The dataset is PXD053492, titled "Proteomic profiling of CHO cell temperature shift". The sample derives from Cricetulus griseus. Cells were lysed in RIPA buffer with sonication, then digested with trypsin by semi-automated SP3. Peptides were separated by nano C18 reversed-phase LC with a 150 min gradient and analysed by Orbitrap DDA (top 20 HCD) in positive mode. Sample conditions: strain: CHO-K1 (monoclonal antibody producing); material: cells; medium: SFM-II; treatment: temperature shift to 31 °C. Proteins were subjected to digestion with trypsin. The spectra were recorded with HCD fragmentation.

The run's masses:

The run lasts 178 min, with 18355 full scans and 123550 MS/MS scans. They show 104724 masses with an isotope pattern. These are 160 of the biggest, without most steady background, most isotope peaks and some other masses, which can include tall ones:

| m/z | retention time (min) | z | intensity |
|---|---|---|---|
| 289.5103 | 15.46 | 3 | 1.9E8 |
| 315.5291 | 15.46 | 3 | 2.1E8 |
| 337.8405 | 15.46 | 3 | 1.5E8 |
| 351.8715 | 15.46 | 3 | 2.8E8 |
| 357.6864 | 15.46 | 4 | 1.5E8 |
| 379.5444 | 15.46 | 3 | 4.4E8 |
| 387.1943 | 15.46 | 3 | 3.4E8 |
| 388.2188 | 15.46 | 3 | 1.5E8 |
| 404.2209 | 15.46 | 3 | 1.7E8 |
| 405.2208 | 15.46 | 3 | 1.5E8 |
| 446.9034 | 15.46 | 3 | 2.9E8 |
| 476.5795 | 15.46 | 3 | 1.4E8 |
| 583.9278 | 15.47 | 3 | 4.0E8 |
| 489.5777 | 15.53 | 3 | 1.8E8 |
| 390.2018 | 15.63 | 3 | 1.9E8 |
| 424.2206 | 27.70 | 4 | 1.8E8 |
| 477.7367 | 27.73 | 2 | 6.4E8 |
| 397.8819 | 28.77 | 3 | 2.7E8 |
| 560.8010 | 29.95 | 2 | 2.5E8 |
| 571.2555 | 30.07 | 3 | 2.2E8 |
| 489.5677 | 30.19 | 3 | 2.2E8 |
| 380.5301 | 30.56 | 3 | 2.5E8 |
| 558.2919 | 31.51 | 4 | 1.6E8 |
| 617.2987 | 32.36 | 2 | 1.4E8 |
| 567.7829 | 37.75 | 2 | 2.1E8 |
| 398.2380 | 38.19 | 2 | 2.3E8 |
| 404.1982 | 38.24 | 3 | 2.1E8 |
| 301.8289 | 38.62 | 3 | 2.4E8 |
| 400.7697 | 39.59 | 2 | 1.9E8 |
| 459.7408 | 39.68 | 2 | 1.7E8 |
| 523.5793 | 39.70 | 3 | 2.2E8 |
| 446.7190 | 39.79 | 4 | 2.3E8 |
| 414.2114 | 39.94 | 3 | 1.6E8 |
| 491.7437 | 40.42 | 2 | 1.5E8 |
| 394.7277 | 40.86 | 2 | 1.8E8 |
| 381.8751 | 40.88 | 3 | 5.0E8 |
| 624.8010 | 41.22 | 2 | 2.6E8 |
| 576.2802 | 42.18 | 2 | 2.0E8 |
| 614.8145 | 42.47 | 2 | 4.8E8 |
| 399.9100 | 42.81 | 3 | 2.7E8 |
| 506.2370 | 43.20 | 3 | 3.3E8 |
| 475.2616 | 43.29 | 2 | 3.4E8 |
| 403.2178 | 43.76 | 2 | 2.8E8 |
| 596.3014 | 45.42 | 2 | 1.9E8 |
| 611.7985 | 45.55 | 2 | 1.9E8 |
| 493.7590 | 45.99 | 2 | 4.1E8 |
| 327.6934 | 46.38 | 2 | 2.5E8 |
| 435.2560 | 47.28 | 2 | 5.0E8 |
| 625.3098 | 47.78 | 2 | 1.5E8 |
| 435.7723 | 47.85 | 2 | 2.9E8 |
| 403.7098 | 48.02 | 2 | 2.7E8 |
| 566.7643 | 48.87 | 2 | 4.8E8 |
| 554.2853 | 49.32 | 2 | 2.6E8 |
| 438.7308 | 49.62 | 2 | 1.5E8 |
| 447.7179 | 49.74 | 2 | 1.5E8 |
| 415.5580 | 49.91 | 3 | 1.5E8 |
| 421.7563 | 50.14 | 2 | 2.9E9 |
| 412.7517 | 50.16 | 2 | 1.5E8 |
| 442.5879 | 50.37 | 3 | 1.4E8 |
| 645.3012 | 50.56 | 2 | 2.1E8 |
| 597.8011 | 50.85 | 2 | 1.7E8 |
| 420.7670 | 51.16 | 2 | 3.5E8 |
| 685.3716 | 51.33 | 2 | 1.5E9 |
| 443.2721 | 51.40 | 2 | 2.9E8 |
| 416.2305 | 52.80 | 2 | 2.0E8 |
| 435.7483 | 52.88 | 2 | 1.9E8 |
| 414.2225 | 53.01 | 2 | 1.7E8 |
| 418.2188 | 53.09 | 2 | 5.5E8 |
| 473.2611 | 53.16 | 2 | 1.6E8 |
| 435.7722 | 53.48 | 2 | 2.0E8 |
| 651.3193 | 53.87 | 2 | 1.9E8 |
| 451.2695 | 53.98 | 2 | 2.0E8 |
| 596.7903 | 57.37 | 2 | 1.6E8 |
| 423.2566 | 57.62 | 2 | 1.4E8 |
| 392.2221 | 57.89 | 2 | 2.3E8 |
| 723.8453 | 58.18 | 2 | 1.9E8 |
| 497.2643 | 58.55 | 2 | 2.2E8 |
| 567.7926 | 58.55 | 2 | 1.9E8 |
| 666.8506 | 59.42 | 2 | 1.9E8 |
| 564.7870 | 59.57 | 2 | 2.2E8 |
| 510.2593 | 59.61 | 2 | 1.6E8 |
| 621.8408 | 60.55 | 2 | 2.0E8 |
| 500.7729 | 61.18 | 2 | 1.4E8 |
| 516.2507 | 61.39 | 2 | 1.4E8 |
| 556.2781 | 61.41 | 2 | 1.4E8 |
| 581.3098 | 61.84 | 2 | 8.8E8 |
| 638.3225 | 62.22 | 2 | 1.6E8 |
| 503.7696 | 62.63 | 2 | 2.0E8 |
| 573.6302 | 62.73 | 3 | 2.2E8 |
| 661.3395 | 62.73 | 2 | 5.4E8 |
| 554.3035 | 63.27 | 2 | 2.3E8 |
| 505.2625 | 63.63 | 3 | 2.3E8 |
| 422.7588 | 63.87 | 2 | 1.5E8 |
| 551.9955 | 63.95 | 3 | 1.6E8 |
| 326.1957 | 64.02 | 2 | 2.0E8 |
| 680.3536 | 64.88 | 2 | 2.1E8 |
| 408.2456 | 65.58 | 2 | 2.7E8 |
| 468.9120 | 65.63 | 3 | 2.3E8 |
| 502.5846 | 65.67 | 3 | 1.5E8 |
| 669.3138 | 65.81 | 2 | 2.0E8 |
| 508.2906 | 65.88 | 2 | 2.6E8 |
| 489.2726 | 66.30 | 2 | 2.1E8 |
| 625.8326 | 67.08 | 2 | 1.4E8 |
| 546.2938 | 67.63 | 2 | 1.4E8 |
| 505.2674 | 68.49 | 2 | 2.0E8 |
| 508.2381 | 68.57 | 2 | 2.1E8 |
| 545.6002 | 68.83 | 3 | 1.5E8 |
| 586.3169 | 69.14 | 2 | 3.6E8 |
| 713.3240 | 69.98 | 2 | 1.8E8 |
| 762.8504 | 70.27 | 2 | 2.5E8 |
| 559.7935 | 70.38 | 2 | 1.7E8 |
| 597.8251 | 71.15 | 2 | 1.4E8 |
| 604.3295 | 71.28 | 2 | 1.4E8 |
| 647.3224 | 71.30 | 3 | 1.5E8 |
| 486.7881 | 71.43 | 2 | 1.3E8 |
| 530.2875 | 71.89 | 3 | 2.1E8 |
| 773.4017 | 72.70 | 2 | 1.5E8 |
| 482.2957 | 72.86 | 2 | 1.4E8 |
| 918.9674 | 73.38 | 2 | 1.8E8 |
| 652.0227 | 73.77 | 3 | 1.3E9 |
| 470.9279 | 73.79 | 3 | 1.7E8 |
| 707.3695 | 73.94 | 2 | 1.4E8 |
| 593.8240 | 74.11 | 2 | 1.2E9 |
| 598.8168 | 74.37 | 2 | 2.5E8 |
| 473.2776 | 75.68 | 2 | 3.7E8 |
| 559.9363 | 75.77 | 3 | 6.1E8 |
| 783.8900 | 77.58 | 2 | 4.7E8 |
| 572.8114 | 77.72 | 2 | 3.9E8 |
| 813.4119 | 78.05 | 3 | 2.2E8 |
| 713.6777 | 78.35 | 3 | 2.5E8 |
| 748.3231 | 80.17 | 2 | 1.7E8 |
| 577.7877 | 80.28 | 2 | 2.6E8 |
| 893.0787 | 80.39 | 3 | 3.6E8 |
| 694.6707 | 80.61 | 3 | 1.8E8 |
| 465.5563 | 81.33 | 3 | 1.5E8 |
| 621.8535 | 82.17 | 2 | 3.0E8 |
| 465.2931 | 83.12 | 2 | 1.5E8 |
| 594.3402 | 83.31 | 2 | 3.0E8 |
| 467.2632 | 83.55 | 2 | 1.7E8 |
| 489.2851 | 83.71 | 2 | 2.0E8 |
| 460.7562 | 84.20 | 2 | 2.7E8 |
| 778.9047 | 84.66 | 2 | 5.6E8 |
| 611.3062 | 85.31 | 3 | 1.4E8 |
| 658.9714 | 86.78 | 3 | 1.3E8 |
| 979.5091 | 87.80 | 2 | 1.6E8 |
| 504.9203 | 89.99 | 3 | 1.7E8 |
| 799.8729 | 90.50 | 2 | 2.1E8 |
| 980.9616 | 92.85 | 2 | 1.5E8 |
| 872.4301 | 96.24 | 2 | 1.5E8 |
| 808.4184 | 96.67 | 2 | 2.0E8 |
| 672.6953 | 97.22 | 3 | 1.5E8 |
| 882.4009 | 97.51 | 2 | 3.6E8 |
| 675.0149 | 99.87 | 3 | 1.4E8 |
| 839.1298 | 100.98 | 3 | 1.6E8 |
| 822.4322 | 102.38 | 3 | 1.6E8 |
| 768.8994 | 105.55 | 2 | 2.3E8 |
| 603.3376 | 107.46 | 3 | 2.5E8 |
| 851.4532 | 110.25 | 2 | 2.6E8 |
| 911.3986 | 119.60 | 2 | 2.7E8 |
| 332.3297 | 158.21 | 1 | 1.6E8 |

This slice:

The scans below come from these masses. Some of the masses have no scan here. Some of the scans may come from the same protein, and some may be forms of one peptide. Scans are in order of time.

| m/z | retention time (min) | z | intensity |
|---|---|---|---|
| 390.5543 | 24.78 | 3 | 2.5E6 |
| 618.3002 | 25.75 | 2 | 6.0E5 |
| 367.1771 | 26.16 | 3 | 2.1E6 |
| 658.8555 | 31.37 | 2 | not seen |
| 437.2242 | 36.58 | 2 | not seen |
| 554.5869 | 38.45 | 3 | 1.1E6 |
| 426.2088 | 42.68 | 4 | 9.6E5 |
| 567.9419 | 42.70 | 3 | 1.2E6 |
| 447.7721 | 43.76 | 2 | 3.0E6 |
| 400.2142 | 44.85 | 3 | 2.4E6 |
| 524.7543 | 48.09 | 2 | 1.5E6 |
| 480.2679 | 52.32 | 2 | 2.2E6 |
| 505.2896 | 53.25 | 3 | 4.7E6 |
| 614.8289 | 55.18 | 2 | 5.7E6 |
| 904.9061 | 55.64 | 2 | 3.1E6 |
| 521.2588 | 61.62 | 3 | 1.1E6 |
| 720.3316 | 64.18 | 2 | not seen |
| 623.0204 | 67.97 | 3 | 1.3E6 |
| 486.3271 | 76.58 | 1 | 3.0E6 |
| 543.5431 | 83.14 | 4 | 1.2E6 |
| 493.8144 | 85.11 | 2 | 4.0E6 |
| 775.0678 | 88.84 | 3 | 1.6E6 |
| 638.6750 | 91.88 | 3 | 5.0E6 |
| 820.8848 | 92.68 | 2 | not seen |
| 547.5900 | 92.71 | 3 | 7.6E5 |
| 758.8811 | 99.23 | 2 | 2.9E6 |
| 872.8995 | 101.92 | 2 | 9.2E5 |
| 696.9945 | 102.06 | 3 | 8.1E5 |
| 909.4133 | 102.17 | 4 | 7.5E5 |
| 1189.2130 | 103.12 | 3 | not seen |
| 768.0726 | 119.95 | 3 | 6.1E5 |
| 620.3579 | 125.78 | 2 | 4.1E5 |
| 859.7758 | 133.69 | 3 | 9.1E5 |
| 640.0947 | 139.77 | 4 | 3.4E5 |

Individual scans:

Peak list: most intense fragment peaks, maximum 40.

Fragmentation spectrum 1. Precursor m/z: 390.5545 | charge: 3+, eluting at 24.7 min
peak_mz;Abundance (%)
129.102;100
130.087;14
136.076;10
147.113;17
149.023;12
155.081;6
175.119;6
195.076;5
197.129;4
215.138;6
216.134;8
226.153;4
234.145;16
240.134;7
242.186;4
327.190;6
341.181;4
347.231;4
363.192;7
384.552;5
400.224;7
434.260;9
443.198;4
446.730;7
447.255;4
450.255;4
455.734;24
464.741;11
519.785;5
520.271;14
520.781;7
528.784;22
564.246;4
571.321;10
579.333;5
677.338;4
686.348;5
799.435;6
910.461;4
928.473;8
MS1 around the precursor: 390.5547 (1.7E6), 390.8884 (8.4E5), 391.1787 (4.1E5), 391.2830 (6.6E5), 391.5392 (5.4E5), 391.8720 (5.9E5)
Best candidate: IKELDHSISK, probability 99%
From: Structural maintenance of chromosomes protein (Smc2, A0A9J7JAN7)
What each peak is: y1-H2O 129.102 | y1-NH3 130.087 | y1 147.113 | y2-H2O 216.134 | y2 234.145 | b2 242.186 | y3 347.231 | p-H2O³⁺ 384.552 | y7²⁺ 400.224 | y4 434.260 | y8-H2O²⁺ 455.734 | y8²⁺ 464.741 | y9-H2O²⁺ 519.785 | y9-NH3²⁺ 520.271 | y9²⁺ 528.784 | y5 571.321 | y6 686.348 | y7 799.435 | y8-H2O 910.461 | y8 928.473

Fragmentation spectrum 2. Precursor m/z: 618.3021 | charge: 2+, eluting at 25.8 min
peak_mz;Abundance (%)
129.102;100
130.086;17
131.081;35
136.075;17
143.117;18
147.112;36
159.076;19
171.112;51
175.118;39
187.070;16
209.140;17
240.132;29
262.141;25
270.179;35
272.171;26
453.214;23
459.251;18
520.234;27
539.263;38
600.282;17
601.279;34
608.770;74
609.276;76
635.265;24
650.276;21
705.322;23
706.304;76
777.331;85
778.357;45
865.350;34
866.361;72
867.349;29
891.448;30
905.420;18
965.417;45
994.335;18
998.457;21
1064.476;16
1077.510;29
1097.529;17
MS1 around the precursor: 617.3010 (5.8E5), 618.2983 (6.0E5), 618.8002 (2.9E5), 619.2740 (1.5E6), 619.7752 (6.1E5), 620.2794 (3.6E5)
Best candidate: SAGELKEMQDK, probability 90%
From: Structural maintenance of chromosomes protein (Smc2, A0A9J7JAN7)
What each peak is: y1-H2O 129.102 | y1-NH3 130.086 | a2 131.081 | y1 147.112 | b2 159.076 | y2 262.141 | y9²⁺ 539.263 | y5 650.276 | y6 778.357 | y7 891.448 | y9 1077.510

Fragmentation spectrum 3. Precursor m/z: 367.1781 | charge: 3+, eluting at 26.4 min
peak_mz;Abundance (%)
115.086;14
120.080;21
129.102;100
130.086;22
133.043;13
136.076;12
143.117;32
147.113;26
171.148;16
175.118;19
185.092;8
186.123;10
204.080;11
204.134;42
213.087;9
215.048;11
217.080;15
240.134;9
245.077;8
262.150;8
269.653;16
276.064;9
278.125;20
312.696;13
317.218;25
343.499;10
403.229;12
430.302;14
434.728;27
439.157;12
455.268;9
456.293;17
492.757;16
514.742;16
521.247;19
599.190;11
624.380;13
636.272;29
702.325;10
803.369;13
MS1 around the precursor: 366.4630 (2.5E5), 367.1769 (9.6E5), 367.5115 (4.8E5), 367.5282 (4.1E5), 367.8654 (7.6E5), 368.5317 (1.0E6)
Best candidate: AC[+57.0215]DEGHIIGK, probability 99%
From: Isovaleryl-CoA dehydrogenase, mitochondrial (Ivd, G3ICJ8)
What each peak is: y1-H2O 129.102 | y1-NH3 130.086 | Imm-C(cam) 133.043 | y1 147.113 | y2-H2O 186.123 | a2 204.080 | y2 204.134 | y6²⁺ 312.696 | y3 317.218 | y9³⁺ 343.499 | y4 430.302 | y8²⁺ 434.728 | int DEGH 439.157 | y9²⁺ 514.742 | y6 624.380

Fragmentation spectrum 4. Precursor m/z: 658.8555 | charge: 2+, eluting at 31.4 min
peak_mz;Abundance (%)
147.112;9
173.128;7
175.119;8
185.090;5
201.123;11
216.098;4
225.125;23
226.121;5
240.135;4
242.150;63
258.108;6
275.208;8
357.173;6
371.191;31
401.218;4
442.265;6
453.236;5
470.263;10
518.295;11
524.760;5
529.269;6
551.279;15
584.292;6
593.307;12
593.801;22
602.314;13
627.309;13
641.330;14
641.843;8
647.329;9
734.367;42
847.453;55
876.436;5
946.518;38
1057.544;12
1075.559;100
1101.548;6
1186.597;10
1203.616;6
Best candidate: LQEVLSENEKK, probability 99%
From: Structural maintenance of chromosomes protein (Smc2, A0A9J7JAN7)
What each peak is: y1 147.112 | int LS-CO 173.128 | int LS 201.123 | b2-NH3 225.125 | b2 242.150 | int QE 258.108 | y2 275.208 | b3 371.191 | a4 442.265 | b4-NH3 453.236 | b4 470.263 | y4 518.295 | y10-H2O²⁺ 593.307 | y10-NH3²⁺ 593.801 | y10²⁺ 602.314 | y5 647.329 | y6 734.367 | y7 847.453 | y8 946.518 | y9-H2O 1057.544 | y9 1075.559 | y10-NH3 1186.597 | y10 1203.616

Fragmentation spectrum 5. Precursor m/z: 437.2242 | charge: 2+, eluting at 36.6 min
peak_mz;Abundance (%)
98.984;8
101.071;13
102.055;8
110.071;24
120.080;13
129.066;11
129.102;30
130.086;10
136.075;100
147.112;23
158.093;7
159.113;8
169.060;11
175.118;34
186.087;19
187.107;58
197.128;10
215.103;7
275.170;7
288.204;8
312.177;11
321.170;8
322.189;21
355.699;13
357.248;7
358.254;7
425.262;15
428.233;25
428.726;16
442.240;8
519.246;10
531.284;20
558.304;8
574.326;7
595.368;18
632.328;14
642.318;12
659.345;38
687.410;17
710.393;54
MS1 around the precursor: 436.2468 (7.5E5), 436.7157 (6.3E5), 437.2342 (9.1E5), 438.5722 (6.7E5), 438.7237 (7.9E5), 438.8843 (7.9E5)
Best candidate: DVQNELR, probability 98%
From: Structural maintenance of chromosomes protein (Smc2, A0A9J7JAN7)
What each peak is: Imm-Q 101.071 | Imm-E 102.055 | y1-NH3 158.093 | y1 175.118 | a2 187.107 | b2 215.103 | y2 288.204 | y5-H2O²⁺ 321.170 | y4 531.284 | y5-NH3 642.318 | y5 659.345

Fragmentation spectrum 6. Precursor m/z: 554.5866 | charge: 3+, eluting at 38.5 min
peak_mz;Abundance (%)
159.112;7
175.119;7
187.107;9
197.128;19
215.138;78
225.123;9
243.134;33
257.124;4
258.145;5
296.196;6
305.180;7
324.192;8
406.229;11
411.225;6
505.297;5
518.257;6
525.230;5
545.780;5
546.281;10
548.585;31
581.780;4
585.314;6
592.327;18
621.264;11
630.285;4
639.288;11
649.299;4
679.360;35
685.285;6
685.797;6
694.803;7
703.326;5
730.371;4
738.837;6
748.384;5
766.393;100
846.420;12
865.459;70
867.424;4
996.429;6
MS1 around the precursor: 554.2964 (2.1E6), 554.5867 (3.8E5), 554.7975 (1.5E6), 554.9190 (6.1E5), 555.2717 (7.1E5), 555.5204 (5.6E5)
Best candidate: QGAQDRLDEMDQQK, probability 90%
From: Epidermal growth factor receptor substrate 15-like 1 (Eps15l1, A0A9J7F7K6)
What each peak is: b3 257.124 | y2-NH3 258.145 | y4 518.257 | p-H2O³⁺ 548.585 | y9²⁺ 581.780 | b11-H2O²⁺ 621.264 | y10-H2O²⁺ 630.285 | y10²⁺ 639.288 | y5 649.299 | b12-H2O²⁺ 685.285 | b12-NH3²⁺ 685.797 | y11-NH3²⁺ 694.803 | y11²⁺ 703.326 | y12²⁺ 738.837 | b9-NH3 996.429
Looks chimeric with: EIVSSSVTSAK (2+, m/z 554.30): b2 243.134 | y3 305.180 | y4 406.229 | y5 505.297 | y6 592.327 | y7 679.360 | y8 766.393 | y9 865.459

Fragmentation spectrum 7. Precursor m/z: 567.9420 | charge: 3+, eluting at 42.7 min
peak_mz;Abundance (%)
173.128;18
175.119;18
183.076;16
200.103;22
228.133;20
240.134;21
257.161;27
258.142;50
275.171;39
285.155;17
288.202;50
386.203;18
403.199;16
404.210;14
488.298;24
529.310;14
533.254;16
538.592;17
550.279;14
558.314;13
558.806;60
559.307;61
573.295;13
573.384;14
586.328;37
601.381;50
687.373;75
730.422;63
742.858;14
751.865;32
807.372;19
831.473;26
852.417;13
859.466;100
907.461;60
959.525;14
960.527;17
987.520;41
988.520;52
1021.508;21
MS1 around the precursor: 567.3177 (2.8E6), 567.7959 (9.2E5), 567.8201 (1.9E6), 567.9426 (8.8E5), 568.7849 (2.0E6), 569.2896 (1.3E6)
Best candidate: AQEIDHSNEFKDLR, probability 90%
From: Isovaleryl-CoA dehydrogenase, mitochondrial (Ivd, G3ICJ8)
What each peak is: y1 175.119 | b2-NH3 183.076 | b2 200.103 | y4-H2O²⁺ 257.161 | y2 288.202 | y3-NH3 386.203 | y12-H2O²⁺ 742.858 | y12²⁺ 751.865
Looks chimeric with: RAFLIEEQK (2+, m/z 567.32): y2 275.171 | b4 488.298 | y4 533.254 | b5 601.381 | b6 730.422 | b7 859.466 | b8 987.520

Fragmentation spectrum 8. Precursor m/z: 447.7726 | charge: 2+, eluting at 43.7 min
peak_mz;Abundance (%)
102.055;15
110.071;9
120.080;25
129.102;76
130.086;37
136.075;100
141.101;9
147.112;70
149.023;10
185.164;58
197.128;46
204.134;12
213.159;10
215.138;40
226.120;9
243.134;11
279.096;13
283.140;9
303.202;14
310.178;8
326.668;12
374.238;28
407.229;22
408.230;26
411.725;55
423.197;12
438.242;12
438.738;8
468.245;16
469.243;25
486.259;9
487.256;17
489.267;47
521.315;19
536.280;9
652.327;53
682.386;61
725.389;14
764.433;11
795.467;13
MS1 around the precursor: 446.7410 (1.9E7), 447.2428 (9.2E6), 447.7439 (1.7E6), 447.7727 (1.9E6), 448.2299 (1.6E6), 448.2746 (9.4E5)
Best candidate: VPNPIAGVK, probability 99%
From: Poly(A) polymerase (Papola, A0A9J7GYZ5)
What each peak is: y1-H2O 129.102 | y1-NH3 130.086 | y1 147.112 | b2 197.128 | y3 303.202 | y4 374.238 | b4 408.230 | b5 521.315 | y8 795.467

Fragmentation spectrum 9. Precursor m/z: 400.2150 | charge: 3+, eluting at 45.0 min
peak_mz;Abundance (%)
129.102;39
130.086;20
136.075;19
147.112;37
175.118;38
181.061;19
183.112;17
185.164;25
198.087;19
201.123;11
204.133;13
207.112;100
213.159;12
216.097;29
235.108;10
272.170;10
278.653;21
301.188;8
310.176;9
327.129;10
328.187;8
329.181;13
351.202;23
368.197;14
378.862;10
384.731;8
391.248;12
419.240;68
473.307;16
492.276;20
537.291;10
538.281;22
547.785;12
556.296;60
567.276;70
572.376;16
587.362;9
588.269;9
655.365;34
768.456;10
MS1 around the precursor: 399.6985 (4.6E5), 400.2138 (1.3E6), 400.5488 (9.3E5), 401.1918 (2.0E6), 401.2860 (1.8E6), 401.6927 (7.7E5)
Best candidate: SQGSALVHPFR, probability 99%
From: Nucleolar protein 14 (Nop14, A0A9J7EZJ4)
What each peak is: y1 175.118 | b2-H2O 198.087 | b2 216.097 | y4²⁺ 278.653 | y5²⁺ 328.187 | int GSAL 329.181 | y6²⁺ 384.731 | y3 419.240 | y9²⁺ 492.276 | y10-NH3²⁺ 547.785 | y4 556.296 | y5 655.365 | y6 768.456

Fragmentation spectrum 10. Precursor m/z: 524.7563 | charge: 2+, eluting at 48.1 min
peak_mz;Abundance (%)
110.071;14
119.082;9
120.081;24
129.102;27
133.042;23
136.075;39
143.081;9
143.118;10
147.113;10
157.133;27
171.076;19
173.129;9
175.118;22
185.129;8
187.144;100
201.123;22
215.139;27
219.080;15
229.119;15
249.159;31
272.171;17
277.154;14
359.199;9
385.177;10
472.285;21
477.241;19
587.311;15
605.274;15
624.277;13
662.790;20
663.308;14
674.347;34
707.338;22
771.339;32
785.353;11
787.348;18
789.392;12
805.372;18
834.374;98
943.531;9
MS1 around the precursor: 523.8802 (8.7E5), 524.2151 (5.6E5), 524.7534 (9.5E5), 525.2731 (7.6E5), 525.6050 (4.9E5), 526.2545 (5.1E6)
Best candidate: TLC[+57.0215]SDLSPR, probability 99%
From: Xaa-Pro aminopeptidase 1 (Xpnpep1, A0A8C2MYB7)
What each peak is: Imm-C(cam) 133.042 | y1 175.118 | a2 187.144 | b2 215.139 | y2 272.171 | y3 359.199 | y4 472.285 | y5 587.311 | y6 674.347 | y7 834.374

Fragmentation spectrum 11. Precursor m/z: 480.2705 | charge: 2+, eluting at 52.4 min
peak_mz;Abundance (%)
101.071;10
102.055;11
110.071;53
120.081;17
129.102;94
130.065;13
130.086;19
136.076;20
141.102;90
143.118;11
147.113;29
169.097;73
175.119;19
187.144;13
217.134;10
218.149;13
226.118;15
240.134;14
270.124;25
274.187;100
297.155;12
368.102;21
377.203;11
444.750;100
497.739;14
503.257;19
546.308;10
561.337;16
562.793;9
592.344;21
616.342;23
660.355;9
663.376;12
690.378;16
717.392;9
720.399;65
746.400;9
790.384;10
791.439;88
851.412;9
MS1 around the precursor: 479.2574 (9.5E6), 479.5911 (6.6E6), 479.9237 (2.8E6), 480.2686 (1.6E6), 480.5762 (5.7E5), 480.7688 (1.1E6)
Best candidate: APAGAFGGLAK, probability 90%
From: Nucleolar protein 14 (Nop14, A0A9J7EZJ4)
What each peak is: Imm-F 120.081 | y1-H2O 129.102 | y1-NH3 130.086 | a2 141.102 | y1 147.113 | b2 169.097 | y2 218.149 | int PAG 226.118 | b3 240.134 | b4 297.155 | y10²⁺ 444.750 | y6 592.344 | y7 663.376 | y8 720.399 | y9 791.439

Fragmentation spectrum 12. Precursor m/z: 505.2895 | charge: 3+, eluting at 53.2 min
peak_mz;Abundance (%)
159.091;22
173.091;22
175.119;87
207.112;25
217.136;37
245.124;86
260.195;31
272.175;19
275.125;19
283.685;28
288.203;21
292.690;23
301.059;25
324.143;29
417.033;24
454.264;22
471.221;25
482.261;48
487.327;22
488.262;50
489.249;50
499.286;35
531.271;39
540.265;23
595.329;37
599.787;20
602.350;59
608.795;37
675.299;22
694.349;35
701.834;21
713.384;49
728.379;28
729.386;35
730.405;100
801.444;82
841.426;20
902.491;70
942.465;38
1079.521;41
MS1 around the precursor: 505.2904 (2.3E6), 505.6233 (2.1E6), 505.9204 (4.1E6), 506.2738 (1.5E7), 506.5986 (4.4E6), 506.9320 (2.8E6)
Best candidate: QKEIITAQDNIIK, probability 99%
From: Structural maintenance of chromosomes protein (Smc2, A0A9J7JAN7)
What each peak is: y2 260.195 | int QDNI 471.221 | b4-NH3 482.261 | y4 487.327 | b4 499.286 | y5 602.350 | y6-NH3 713.384 | y6 730.405 | y7 801.444 | y8 902.491

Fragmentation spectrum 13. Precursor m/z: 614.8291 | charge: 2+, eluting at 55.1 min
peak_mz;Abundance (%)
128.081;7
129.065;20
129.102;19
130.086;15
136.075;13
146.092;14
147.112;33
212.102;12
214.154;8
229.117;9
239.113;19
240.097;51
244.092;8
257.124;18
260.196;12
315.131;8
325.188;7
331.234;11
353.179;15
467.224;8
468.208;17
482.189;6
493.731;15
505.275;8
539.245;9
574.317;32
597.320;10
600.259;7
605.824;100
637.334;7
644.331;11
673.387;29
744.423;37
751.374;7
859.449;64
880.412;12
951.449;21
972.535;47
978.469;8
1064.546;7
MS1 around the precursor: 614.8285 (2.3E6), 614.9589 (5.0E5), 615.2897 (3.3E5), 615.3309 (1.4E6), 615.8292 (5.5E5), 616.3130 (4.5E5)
Best candidate: QQLDAVNEAIK, probability 99%
From: Structural maintenance of chromosomes protein (Smc2, A0A9J7JAN7)
What each peak is: y1-H2O 129.102 | y1-NH3 130.086 | y1 147.112 | int LD 229.117 | b2-H2O 239.113 | b2-NH3 240.097 | int NE 244.092 | b2 257.124 | y2 260.196 | int NEA 315.131 | y3 331.234 | b3-NH3 353.179 | b4-H2O 467.224 | b4-NH3 468.208 | b5-NH3 539.245 | y5 574.317 | p-H2O²⁺ 605.824 | b6-H2O 637.334 | y6 673.387 | y7 744.423 | b7-H2O 751.374 | y8 859.449 | b8-H2O 880.412 | b9-H2O 951.449 | y9 972.535

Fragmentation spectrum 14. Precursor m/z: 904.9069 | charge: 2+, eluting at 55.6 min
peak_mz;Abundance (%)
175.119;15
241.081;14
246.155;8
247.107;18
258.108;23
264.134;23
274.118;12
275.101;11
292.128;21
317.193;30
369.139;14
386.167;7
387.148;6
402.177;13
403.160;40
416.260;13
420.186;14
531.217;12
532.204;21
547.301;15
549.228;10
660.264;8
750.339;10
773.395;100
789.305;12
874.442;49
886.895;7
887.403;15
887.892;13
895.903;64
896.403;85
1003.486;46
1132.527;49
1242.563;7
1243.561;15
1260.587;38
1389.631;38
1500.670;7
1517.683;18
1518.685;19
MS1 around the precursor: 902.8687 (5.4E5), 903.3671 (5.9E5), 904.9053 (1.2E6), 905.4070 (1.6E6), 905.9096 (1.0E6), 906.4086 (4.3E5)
Best candidate: QYQEQEETPEMVAAR, probability 99%
From: Epidermal growth factor receptor kinase substrate 8 (H671_8g19417, A0A061I028)
What each peak is: y1 175.119 | y2 246.155 | int QE 258.108 | a2 264.134 | b2-H2O 274.118 | b2-NH3 275.101 | b2 292.128 | y3 317.193 | int EQE-H2O 369.139 | int QEQ 386.167 | int EQE 387.148 | b3-H2O 402.177 | b3-NH3 403.160 | y4 416.260 | b3 420.186 | b4-H2O 531.217 | b4-NH3 532.204 | y5 547.301 | b4 549.228 | b5-NH3 660.264 | y13-H2O²⁺ 750.339 | y7 773.395 | b6-NH3 789.305 | y8 874.442 | p-H2O²⁺ 895.903 | p-H2O²⁺ 13C 896.403 | y9 1003.486 | y10 1132.527 | y11-NH3 1243.561 | y11 1260.587 | y12 1389.631 | y13-NH3 1500.670 | y13 1517.683 | y13 13C 1518.685

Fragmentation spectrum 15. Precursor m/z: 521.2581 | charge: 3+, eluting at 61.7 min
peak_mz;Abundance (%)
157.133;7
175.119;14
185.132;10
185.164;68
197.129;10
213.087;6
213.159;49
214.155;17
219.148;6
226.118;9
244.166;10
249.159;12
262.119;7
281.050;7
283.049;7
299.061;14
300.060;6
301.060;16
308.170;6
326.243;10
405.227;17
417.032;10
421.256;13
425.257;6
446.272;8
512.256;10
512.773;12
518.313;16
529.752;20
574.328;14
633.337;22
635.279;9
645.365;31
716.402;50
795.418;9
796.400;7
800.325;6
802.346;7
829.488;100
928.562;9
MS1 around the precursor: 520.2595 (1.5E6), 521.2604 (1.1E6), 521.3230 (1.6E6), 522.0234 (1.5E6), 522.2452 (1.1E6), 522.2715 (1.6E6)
Best candidate: EKPQPDAYDIMVR, probability 90%
From: Nucleolar protein 14 (Nop14, A0A9J7EZJ4)
What each peak is: y1 175.119 | y5-H2O²⁺ 308.170 | y3 405.227 | y4 518.313 | y5 633.337 | y6 796.400
Looks chimeric with: IVLAAQAISR (2+, m/z 521.32): b2 213.159 | b3 326.243 | y4 446.272 | y5 574.328 | y6 645.365 | y7 716.402 | y8 829.488

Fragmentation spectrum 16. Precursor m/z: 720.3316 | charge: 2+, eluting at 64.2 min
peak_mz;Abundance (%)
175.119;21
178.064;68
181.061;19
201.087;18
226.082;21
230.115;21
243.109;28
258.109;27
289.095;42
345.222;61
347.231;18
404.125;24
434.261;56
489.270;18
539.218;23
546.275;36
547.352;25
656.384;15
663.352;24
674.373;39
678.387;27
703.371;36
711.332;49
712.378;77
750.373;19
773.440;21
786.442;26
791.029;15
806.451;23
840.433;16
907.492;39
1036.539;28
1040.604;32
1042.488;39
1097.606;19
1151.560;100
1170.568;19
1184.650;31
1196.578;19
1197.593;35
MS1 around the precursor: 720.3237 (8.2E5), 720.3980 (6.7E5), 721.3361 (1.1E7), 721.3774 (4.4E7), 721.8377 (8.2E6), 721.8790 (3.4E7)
Best candidate: C[+57.0215]QDETQMISSLK, probability 90%
From: Epidermal growth factor receptor substrate 15-like 1 (Eps15l1, A0A9J7F7K6)
What each peak is: b2 289.095 | y3 347.231 | b3 404.125 | y4 434.261 | y5 547.352 | y6 678.387 | p-H2O²⁺ 711.332 | y7 806.451 | y8 907.492 | y9 1036.539 | y10 1151.560

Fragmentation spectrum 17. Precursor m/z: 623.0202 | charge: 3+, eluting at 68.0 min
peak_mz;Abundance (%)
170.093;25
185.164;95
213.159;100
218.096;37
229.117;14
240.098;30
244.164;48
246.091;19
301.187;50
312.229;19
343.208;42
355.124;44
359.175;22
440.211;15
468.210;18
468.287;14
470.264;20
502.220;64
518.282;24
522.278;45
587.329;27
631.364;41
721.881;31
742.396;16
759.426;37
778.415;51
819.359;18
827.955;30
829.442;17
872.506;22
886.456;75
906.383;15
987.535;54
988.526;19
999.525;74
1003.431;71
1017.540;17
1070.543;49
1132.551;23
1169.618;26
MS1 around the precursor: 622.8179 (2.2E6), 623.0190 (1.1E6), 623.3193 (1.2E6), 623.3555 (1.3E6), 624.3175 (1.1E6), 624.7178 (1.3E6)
Best candidate: VLVLSSVVAGESQKPEPK, probability 90%
From: Fragile X messenger ribonucleoprotein 1 (Fmr1, A0A9J7GL50)
What each peak is: a2 185.164 | b2 213.159 | y2 244.164 | b3 312.229 | y4 470.264 | y14²⁺ 721.881 | y15²⁺ 778.415 | y16²⁺ 827.955 | y9 999.525 | y10 1070.543 | y11 1169.618

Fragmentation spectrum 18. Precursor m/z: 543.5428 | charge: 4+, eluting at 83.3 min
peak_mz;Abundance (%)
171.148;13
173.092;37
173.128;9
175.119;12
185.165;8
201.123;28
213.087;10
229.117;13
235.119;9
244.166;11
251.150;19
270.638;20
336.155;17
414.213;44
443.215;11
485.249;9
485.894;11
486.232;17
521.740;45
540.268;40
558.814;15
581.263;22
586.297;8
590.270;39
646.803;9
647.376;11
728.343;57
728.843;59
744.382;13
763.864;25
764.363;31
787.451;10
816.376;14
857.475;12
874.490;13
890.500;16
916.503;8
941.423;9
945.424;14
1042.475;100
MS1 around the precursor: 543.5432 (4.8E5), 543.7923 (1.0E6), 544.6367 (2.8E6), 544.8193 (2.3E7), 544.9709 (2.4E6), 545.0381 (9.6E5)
Best candidate: EKQQEVEAISLELEELKR, probability 60%; else other, probability 40%
From: Structural maintenance of chromosomes protein (Smc2, A0A9J7JAN7), if the peptide is right
What each peak is: y1 175.119 | y9²⁺ 558.814 | y7 916.503

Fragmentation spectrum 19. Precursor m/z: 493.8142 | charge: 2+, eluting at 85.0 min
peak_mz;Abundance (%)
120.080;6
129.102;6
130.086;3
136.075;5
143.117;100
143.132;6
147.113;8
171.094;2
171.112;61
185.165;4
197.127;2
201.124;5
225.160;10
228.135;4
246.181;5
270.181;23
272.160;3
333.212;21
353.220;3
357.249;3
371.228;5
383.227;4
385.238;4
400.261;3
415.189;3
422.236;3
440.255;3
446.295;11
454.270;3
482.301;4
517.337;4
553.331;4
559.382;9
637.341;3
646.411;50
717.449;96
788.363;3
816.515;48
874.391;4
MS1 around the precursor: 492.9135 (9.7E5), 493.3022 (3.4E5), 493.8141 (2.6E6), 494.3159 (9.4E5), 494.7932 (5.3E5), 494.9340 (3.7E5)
Best candidate: GLVASLISVK, probability 99%
From: Structural maintenance of chromosomes protein (Smc2, A0A9J7JAN7)
What each peak is: y1-H2O 129.102 | y1-NH3 130.086 | a2 143.117 | y1 147.113 | b2 171.112 | int SL 201.124 | y2 246.181 | b3 270.181 | int ASL 272.160 | y3 333.212 | int LVAS 371.228 | y4 446.295 | y5 559.382 | y6 646.411 | y7 717.449 | y8 816.515

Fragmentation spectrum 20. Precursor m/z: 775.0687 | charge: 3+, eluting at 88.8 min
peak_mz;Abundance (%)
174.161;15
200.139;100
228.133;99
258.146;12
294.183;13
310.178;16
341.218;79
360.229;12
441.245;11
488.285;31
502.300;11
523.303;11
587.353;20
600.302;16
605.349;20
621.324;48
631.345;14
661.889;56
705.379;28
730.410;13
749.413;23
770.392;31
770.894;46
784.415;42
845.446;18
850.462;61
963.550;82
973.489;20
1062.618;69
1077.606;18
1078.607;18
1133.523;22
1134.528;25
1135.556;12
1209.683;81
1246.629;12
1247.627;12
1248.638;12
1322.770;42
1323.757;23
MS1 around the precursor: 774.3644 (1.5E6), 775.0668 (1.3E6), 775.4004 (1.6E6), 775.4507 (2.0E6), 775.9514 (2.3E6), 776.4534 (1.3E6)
Best candidate: ALKDENLPPVIC[+57.0215]QDVENLQK, probability 90%
From: Nucleoporin p58/p45 (Nup58, G3H8R9)
What each peak is: y2-NH3 258.146 | b8²⁺ 441.245 | y4 502.300 | y5 631.345 | y6 730.410 | y13²⁺ 770.392 | y13²⁺ 13C 770.894 | b7 784.415 | y7 845.446 | y8 973.489 | b10 1077.606 | b10 13C 1078.607 | y9 1133.523 | y9 13C 1134.528 | y10 1246.629 | y10 13C 1247.627 | y10 13C2 1248.638
Looks chimeric with: NILFVITKPDVYK (2+, m/z 775.45): b2 228.133 | y2 310.178 | b3 341.218 | b4 488.285 | b5 587.353 | y5 621.324 | y8 963.550 | y9 1062.618 | y11 1322.770

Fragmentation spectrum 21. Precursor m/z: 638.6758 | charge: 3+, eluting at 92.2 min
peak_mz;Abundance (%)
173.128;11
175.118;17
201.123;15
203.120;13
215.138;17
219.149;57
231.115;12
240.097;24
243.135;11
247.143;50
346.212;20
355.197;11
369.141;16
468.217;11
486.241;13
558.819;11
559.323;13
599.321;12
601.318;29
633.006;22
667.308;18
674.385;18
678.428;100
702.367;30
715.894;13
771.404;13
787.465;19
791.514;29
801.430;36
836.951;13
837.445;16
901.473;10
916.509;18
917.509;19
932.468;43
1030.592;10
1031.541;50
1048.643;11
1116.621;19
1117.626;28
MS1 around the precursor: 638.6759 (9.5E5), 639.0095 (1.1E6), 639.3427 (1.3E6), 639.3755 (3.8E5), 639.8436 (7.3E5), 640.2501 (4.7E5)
Best candidate: QQEVEAISLELEELKR, probability 90%
From: Structural maintenance of chromosomes protein (Smc2, A0A9J7JAN7)
What each peak is: y1 175.118 | b2-NH3 240.097 | b3-NH3 369.141 | y9²⁺ 558.819 | y9²⁺ 13C 559.323 | p-NH3³⁺ 633.006 | b6-H2O 667.308 | y5 674.385 | y6 787.465 | y7 916.509 | y7 13C 917.509 | y9 1116.621

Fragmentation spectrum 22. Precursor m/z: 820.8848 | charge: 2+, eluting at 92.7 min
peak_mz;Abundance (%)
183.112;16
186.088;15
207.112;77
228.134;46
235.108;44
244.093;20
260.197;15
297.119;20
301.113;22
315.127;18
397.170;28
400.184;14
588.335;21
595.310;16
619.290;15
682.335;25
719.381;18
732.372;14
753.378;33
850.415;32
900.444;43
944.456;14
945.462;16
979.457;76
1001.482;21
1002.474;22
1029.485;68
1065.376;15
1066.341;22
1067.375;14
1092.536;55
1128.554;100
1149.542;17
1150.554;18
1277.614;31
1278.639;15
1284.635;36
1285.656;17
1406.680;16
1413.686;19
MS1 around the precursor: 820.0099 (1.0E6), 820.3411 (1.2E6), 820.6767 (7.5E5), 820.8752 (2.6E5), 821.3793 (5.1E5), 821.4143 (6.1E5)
Best candidate: AYEGQIEMMAAEVAK, probability 99%
From: Structural maintenance of chromosomes protein (Smc2, A0A9J7JAN7)
What each peak is: a2 207.112 | b2 235.108 | int EGQ-H2O 297.119 | int EGQ 315.127 | y6 588.335 | y7 719.381 | y8 850.415 | y9 979.457 | y10 1092.536 | y12 1277.614 | y13 1406.680
Looks chimeric with: LNEGVVEFASYGDLK (2+, m/z 820.91): b2 228.134 | y2 260.197 | y5 595.310 | y7 753.378 | y8 900.444 | y9 1029.485 | y10 1128.554 | y13 1413.686

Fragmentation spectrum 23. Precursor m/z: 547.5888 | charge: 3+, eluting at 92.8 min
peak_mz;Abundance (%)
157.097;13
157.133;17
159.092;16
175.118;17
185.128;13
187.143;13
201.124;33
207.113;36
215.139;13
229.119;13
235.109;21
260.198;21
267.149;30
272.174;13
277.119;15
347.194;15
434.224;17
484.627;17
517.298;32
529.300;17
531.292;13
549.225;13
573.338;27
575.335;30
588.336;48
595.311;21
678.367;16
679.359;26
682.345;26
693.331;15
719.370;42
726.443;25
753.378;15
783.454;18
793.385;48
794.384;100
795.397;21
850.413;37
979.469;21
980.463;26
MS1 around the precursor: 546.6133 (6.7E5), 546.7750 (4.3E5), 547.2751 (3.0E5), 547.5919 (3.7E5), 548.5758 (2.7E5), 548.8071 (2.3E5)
Same neutral mass as scan 22, at another charge and at about the same time. Shared peaks include that scan's b2, y6, y7, y8 and y9.
Best candidate: AYEGQIEMMAAEVAK, probability 99%
From: Structural maintenance of chromosomes protein (Smc2, A0A9J7JAN7)
What each peak is: y2-NH3 201.124 | a2 207.113 | b2 235.109 | y5 517.298 | b5 549.225 | y6 588.336 | y7 719.370 | y8 850.413 | y9 979.469

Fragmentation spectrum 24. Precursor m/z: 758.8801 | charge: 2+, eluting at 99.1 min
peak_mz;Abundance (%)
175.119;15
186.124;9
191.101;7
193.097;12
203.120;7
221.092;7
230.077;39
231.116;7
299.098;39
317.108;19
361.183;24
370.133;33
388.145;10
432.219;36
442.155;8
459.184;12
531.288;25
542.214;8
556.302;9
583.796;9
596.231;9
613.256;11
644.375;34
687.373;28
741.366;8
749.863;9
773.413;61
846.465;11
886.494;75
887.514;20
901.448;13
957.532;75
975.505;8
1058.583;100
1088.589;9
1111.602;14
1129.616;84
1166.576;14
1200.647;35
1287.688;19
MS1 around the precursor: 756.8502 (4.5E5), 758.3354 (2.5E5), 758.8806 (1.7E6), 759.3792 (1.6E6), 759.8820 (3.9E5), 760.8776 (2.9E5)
Best candidate: DNSAATALELVAGER, probability 99%
From: Structural maintenance of chromosomes protein (Smc2, A0A9J7JAN7)
What each peak is: y1 175.119 | b2 230.077 | b3-H2O 299.098 | b3 317.108 | y3 361.183 | b4-H2O 370.133 | b4 388.145 | y4 432.219 | b5-NH3 442.155 | b5 459.184 | y5 531.288 | b6-H2O 542.214 | y11-H2O²⁺ 556.302 | b7-H2O 613.256 | y6 644.375 | y7 773.413 | y8 886.494 | y9 957.532 | y10 1058.583 | y11-H2O 1111.602 | y11 1129.616 | y12 1200.647 | y13 1287.688

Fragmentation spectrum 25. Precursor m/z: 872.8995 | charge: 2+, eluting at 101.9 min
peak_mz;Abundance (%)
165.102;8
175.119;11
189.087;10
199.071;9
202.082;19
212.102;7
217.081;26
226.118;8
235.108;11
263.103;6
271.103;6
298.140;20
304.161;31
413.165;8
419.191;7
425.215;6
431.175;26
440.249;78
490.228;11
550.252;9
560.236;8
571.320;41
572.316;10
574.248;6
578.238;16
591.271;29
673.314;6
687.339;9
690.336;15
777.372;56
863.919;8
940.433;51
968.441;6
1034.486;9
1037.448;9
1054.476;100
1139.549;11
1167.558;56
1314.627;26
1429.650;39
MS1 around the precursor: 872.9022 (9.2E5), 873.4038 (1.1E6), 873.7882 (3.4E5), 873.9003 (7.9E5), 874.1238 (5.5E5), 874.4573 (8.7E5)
Best candidate: DTVDFLNYSVTADER, probability 99%
From: Epidermal growth factor receptor kinase substrate 8 (H671_8g19417, A0A061I028)
What each peak is: y1 175.119 | a2 189.087 | b2-H2O 199.071 | b2 217.081 | int DF-CO 235.108 | int DF 263.103 | b3-H2O 298.140 | y2 304.161 | b4-H2O 413.165 | y3 419.191 | b4 431.175 | y4 490.228 | a5 550.252 | b5-H2O 560.236 | y5-NH3 574.248 | b5 578.238 | y5 591.271 | b6-H2O 673.314 | y6 690.336 | y7 777.372 | y8 940.433 | b8 968.441 | b9-H2O 1037.448 | y9 1054.476 | y10 1167.558 | y11 1314.627 | y12 1429.650

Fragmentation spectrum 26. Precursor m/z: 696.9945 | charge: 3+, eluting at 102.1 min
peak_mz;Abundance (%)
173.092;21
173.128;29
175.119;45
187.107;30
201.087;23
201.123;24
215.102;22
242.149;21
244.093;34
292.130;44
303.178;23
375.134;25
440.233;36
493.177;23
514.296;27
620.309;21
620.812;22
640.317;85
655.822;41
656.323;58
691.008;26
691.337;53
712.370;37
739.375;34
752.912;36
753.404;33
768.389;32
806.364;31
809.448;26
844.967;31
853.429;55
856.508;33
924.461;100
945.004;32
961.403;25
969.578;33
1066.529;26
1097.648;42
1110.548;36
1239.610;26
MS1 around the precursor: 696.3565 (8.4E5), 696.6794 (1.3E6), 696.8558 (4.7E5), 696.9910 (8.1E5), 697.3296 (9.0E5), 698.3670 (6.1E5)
Best candidate: QDMYQLAESVANVAEHQR, probability 99%
From: Epidermal growth factor receptor kinase substrate 8 (H671_8g19417, A0A061I028)
What each peak is: int AE-CO 173.092 | y1 175.119 | int SV 187.107 | int AE 201.087 | int QL 242.149 | b2 244.093 | int YQ 292.130 | y2 303.178 | b3 375.134 | y3 440.233 | y11²⁺ 620.309 | y11²⁺ 13C 620.812 | y5 640.317 | y12²⁺ 655.822 | y12²⁺ 13C 656.323 | y13²⁺ 712.370 | y6 739.375 | y7 853.429 | y8 924.461 | b8-H2O 961.403 | y10 1110.548 | y11 1239.610

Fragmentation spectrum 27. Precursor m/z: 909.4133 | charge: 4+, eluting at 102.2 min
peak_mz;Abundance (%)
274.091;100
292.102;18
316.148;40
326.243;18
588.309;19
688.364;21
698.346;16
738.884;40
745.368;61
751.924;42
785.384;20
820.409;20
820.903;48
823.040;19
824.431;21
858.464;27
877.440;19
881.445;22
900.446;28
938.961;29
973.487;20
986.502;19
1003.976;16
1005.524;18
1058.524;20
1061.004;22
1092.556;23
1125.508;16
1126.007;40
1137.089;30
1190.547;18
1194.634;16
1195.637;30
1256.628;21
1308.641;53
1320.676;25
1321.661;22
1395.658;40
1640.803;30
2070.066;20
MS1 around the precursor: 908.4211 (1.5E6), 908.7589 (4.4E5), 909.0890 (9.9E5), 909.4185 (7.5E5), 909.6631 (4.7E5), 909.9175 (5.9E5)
Best candidate: ISEKPGASEDNQEEDEDDGLGVDLSFIGSHAFAR, probability 90%
From: Ganglioside-induced differentiation-associated protein 2 (H671_1g2041, A0A061ILA6)
What each peak is: int DLS 316.148 | y6 688.364 | y14²⁺ 738.884 | y7 745.368 | y8 858.464 | y17²⁺ 881.445 | y18²⁺ 938.961 | y9 1005.524 | y20²⁺ 1061.004 | y10 1092.556 | y21²⁺ 1125.508 | y21²⁺ 13C 1126.007 | y12 1320.676

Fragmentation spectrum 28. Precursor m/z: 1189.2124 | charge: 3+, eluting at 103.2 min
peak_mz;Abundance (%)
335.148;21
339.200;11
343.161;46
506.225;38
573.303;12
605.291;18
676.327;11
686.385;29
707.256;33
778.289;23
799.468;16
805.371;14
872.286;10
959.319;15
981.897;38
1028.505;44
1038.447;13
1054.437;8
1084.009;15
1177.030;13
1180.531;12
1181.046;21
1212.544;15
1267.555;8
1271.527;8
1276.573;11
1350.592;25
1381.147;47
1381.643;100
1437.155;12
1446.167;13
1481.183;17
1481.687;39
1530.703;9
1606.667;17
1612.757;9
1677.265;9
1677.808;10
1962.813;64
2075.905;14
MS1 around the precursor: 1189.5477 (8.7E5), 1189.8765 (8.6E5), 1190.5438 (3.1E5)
Best candidate: NVEYVAEPIQAYIIPSGDAHQSEYIAPC[+57.0215]DC[+57.0215]R, probability 90%
From: Xaa-Pro aminopeptidase 1 (Xpnpep1, A0A8C2MYB7)
What each peak is: y2 335.148 | int PIQ 339.200 | b3 343.161 | b4 506.225 | int PIQAY 573.303 | b5 605.291 | b6 676.327 | int PIQAYI 686.385 | y5 707.256 | y6 778.289 | b7 805.371 | y17²⁺ 981.897 | y18²⁺ 1038.447 | y8 1054.437 | y22-NH3²⁺ 1267.555 | y24²⁺ 1381.147 | y24²⁺ 13C 1381.643 | y25-NH3²⁺ 1437.155 | y26²⁺ 1481.183 | y26²⁺ 13C 1481.687 | y27²⁺ 1530.703 | y13 1606.667 | y17 1962.813 | y18 2075.905

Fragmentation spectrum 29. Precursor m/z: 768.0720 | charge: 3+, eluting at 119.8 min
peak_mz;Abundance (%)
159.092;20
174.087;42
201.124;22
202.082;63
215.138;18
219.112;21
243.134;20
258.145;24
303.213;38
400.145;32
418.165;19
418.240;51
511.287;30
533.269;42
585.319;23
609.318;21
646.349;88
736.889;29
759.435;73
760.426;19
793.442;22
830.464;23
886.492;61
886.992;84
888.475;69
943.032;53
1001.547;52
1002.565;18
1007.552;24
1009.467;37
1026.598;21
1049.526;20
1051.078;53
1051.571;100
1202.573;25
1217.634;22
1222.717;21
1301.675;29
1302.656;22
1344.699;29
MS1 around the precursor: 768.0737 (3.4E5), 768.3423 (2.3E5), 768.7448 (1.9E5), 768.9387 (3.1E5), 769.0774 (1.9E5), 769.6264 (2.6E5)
Best candidate: NSSELSVLKDEVLEILDDRK, probability 99%
From: Epidermal growth factor receptor kinase substrate 8 (H671_8g19417, A0A061I028)
What each peak is: a2 174.087 | int LS 201.124 | b2 202.082 | int EL-CO 215.138 | int EL 243.134 | y2 303.213 | b4-H2O 400.145 | y3 418.240 | y4 533.269 | y5 646.349 | y6 759.435 | y13²⁺ 793.442 | y15²⁺ 886.492 | y15²⁺ 13C 886.992 | y7 888.475 | y16²⁺ 943.032 | y17²⁺ 1007.552 | y18²⁺ 1051.078 | y18²⁺ 13C 1051.571 | b11 1202.573 | y11 1344.699

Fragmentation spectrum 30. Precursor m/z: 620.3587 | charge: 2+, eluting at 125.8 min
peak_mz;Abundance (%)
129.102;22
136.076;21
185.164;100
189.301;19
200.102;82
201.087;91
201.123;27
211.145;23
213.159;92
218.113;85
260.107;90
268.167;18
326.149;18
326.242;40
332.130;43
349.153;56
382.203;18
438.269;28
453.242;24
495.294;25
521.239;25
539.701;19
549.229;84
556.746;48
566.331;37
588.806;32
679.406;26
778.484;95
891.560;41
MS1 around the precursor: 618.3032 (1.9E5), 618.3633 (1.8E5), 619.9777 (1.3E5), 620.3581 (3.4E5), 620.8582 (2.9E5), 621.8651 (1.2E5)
Best candidate: LVLAGGPLGIMQA, probability 90%
From: Isovaleryl-CoA dehydrogenase, mitochondrial (Ivd, G3ICJ8)
What each peak is: a2 185.164 | y2-H2O 200.102 | y2-NH3 201.087 | int PL 211.145 | b2 213.159 | y2 218.113 | int MQ 260.107 | int GPL 268.167 | b3 326.242 | y3-NH3 332.130 | y3 349.153 | b9 778.484 | b10 891.560

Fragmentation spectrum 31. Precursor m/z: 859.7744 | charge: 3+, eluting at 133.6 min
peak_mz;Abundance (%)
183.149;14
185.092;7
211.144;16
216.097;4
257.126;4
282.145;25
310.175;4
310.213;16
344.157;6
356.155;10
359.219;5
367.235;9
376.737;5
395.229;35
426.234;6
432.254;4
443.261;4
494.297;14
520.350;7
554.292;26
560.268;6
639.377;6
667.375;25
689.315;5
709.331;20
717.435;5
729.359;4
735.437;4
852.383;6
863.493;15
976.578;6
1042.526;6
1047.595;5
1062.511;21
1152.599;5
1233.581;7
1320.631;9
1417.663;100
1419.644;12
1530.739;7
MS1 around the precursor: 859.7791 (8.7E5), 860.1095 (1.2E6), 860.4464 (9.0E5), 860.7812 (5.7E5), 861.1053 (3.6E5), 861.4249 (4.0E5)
Best candidate: [+42.0106]-AAPLVPLSQQIPSGNPLYESYYK, probability 99%
From: Epidermal growth factor receptor substrate 15-like 1 (Eps15l1, A0A9J7F7K6)
What each peak is: int PL-CO 183.149 | b2 185.092 | int PL 211.144 | int SQ 216.097 | int QQ 257.126 | b3 282.145 | y2 310.175 | int PLV 310.213 | int SQQ 344.157 | int PSGN 356.155 | a4 367.235 | b4 395.229 | int PLSQ 426.234 | b5 494.297 | int PLVPL 520.350 | int PLSQQ 554.292 | y4 560.268 | int PLSQQI 667.375 | y5 689.315 | y12²⁺ 709.331 | y6 852.383 | y18²⁺ 1042.526 | b10 1047.595 | y8 1062.511 | y10 1233.581 | y11 1320.631 | y12 1417.663 | y13 1530.739

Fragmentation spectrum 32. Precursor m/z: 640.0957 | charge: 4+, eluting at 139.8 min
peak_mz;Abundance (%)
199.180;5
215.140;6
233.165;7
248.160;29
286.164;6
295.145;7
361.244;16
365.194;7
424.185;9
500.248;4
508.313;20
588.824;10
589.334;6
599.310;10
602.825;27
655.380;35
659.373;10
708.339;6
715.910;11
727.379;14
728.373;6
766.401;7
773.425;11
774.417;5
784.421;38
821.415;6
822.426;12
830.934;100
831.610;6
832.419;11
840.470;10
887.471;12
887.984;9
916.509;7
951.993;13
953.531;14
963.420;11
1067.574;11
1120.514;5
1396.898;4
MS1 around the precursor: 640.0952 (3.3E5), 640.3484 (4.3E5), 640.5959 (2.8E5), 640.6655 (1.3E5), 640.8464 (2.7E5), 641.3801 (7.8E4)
Best candidate: IDRDVQILNHILDDIEFFITK, probability 99%
From: Epidermal growth factor receptor kinase substrate 8 (H671_8g19417, A0A061I028)
What each peak is: int IT 215.140 | y2 248.160 | int FF 295.145 | y3 361.244 | int LNH 365.194 | int EFF 424.185 | b4 500.248 | y4 508.313 | b5 599.310 | b10²⁺ 602.825 | y5 655.380 | b11²⁺ 659.373 | b12²⁺ 715.910 | b6 727.379 | y6-H2O 766.401 | b13²⁺ 773.425 | y6 784.421 | b14-NH3²⁺ 822.426 | b14²⁺ 830.934 | b7 840.470 | b15²⁺ 887.471 | b16²⁺ 951.993 | b8 953.531 | b9 1067.574

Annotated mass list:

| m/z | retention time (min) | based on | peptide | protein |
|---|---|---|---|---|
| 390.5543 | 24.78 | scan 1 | IKELDHSISK | Smc2 |
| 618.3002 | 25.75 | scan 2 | SAGELKEMQDK | Smc2 |
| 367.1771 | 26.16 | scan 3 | AC[+57.0215]DEGHIIGK | Ivd |
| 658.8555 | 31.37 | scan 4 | LQEVLSENEKK | Smc2 |
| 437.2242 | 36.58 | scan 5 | DVQNELR | Smc2 |
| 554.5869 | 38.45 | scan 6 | QGAQDRLDEMDQQK | Eps15l1 |
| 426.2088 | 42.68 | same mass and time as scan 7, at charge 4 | AQEIDHSNEFKDLR | Ivd |
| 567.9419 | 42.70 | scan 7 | AQEIDHSNEFKDLR | Ivd |
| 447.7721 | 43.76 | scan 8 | VPNPIAGVK | Papola |
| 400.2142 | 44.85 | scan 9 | SQGSALVHPFR | Nop14 |
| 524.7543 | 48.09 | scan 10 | TLC[+57.0215]SDLSPR | Xpnpep1 |
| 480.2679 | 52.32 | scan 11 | APAGAFGGLAK | Nop14 |
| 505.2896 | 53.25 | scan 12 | QKEIITAQDNIIK | Smc2 |
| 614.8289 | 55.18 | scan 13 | QQLDAVNEAIK | Smc2 |
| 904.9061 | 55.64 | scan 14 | QYQEQEETPEMVAAR | Epidermal growth factor receptor kinase substrate 8 (A0A061I028) |
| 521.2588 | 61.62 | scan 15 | EKPQPDAYDIMVR | Nop14 |
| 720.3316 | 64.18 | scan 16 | C[+57.0215]QDETQMISSLK | Eps15l1 |
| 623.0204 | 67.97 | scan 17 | VLVLSSVVAGESQKPEPK | Fmr1 |
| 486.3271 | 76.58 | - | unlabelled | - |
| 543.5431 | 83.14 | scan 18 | EKQQEVEAISLELEELKR (uncertain) | Smc2, if the peptide is right |
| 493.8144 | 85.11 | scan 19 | GLVASLISVK | Smc2 |
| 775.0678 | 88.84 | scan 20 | ALKDENLPPVIC[+57.0215]QDVENLQK | Nup58 |
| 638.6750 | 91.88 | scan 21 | QQEVEAISLELEELKR | Smc2 |
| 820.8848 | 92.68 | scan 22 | AYEGQIEMMAAEVAK | Smc2 |
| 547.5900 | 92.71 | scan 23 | AYEGQIEMMAAEVAK | Smc2 |
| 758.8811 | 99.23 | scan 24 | DNSAATALELVAGER | Smc2 |
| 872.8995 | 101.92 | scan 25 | DTVDFLNYSVTADER | Epidermal growth factor receptor kinase substrate 8 (A0A061I028) |
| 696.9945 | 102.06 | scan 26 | QDMYQLAESVANVAEHQR | Epidermal growth factor receptor kinase substrate 8 (A0A061I028) |
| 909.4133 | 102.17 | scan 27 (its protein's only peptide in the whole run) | ISEKPGASEDNQEEDEDDGLGVDLSFIGSHAFAR | Ganglioside-induced differentiation-associated protein 2 (A0A061ILA6) (rests on one peptide) |
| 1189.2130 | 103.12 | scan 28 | NVEYVAEPIQAYIIPSGDAHQSEYIAPC[+57.0215]DC[+57.0215]R | Xpnpep1 |
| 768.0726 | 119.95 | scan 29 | NSSELSVLKDEVLEILDDRK | Epidermal growth factor receptor kinase substrate 8 (A0A061I028) |
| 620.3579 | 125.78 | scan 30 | LVLAGGPLGIMQA | Ivd |
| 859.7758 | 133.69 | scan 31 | [+42.0106]-AAPLVPLSQQIPSGNPLYESYYK | Eps15l1 |
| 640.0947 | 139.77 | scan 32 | IDRDVQILNHILDDIEFFITK | Epidermal growth factor receptor kinase substrate 8 (A0A061I028) |

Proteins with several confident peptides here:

- Scans 1, 2, 4, 5, 12, 13, 19, 21, 22, 23 and 24: 10 peptides of Structural maintenance of chromosomes protein (Smc2, A0A9J7JAN7). These scans cover residues 249-259, 263-273, 524-548, 683-689, 816-831, 838-863, 878-890 and 910-919 of its 1191 residues. Scan 18 may belong here too.
- Scans 3, 7 and 30: 3 peptides of Isovaleryl-CoA dehydrogenase, mitochondrial (Ivd, G3ICJ8). These scans cover residues 64-77, 284-296 and 345-354 of its 422 residues.
- Scans 6, 16 and 31: 3 peptides of Epidermal growth factor receptor substrate 15-like 1 (Eps15l1, A0A9J7F7K6). These scans cover residues 2-24, 443-456 and 470-481 of its 911 residues.
- Scans 9, 11 and 15: 3 peptides of Nucleolar protein 14 (Nop14, A0A9J7EZJ4). These scans cover residues 16-26, 244-256 and 635-645 of its 863 residues.
- Scans 10 and 28: 2 peptides of Xaa-Pro aminopeptidase 1 (Xpnpep1, A0A8C2MYB7). These scans cover residues 67-97 and 325-333 of its 671 residues.
- Scans 14, 25, 26, 29 and 32: 5 peptides of Epidermal growth factor receptor kinase substrate 8 (H671_8g19417, A0A061I028). These scans cover residues 253-288, 391-405, 453-470 and 547-566 of its 823 residues.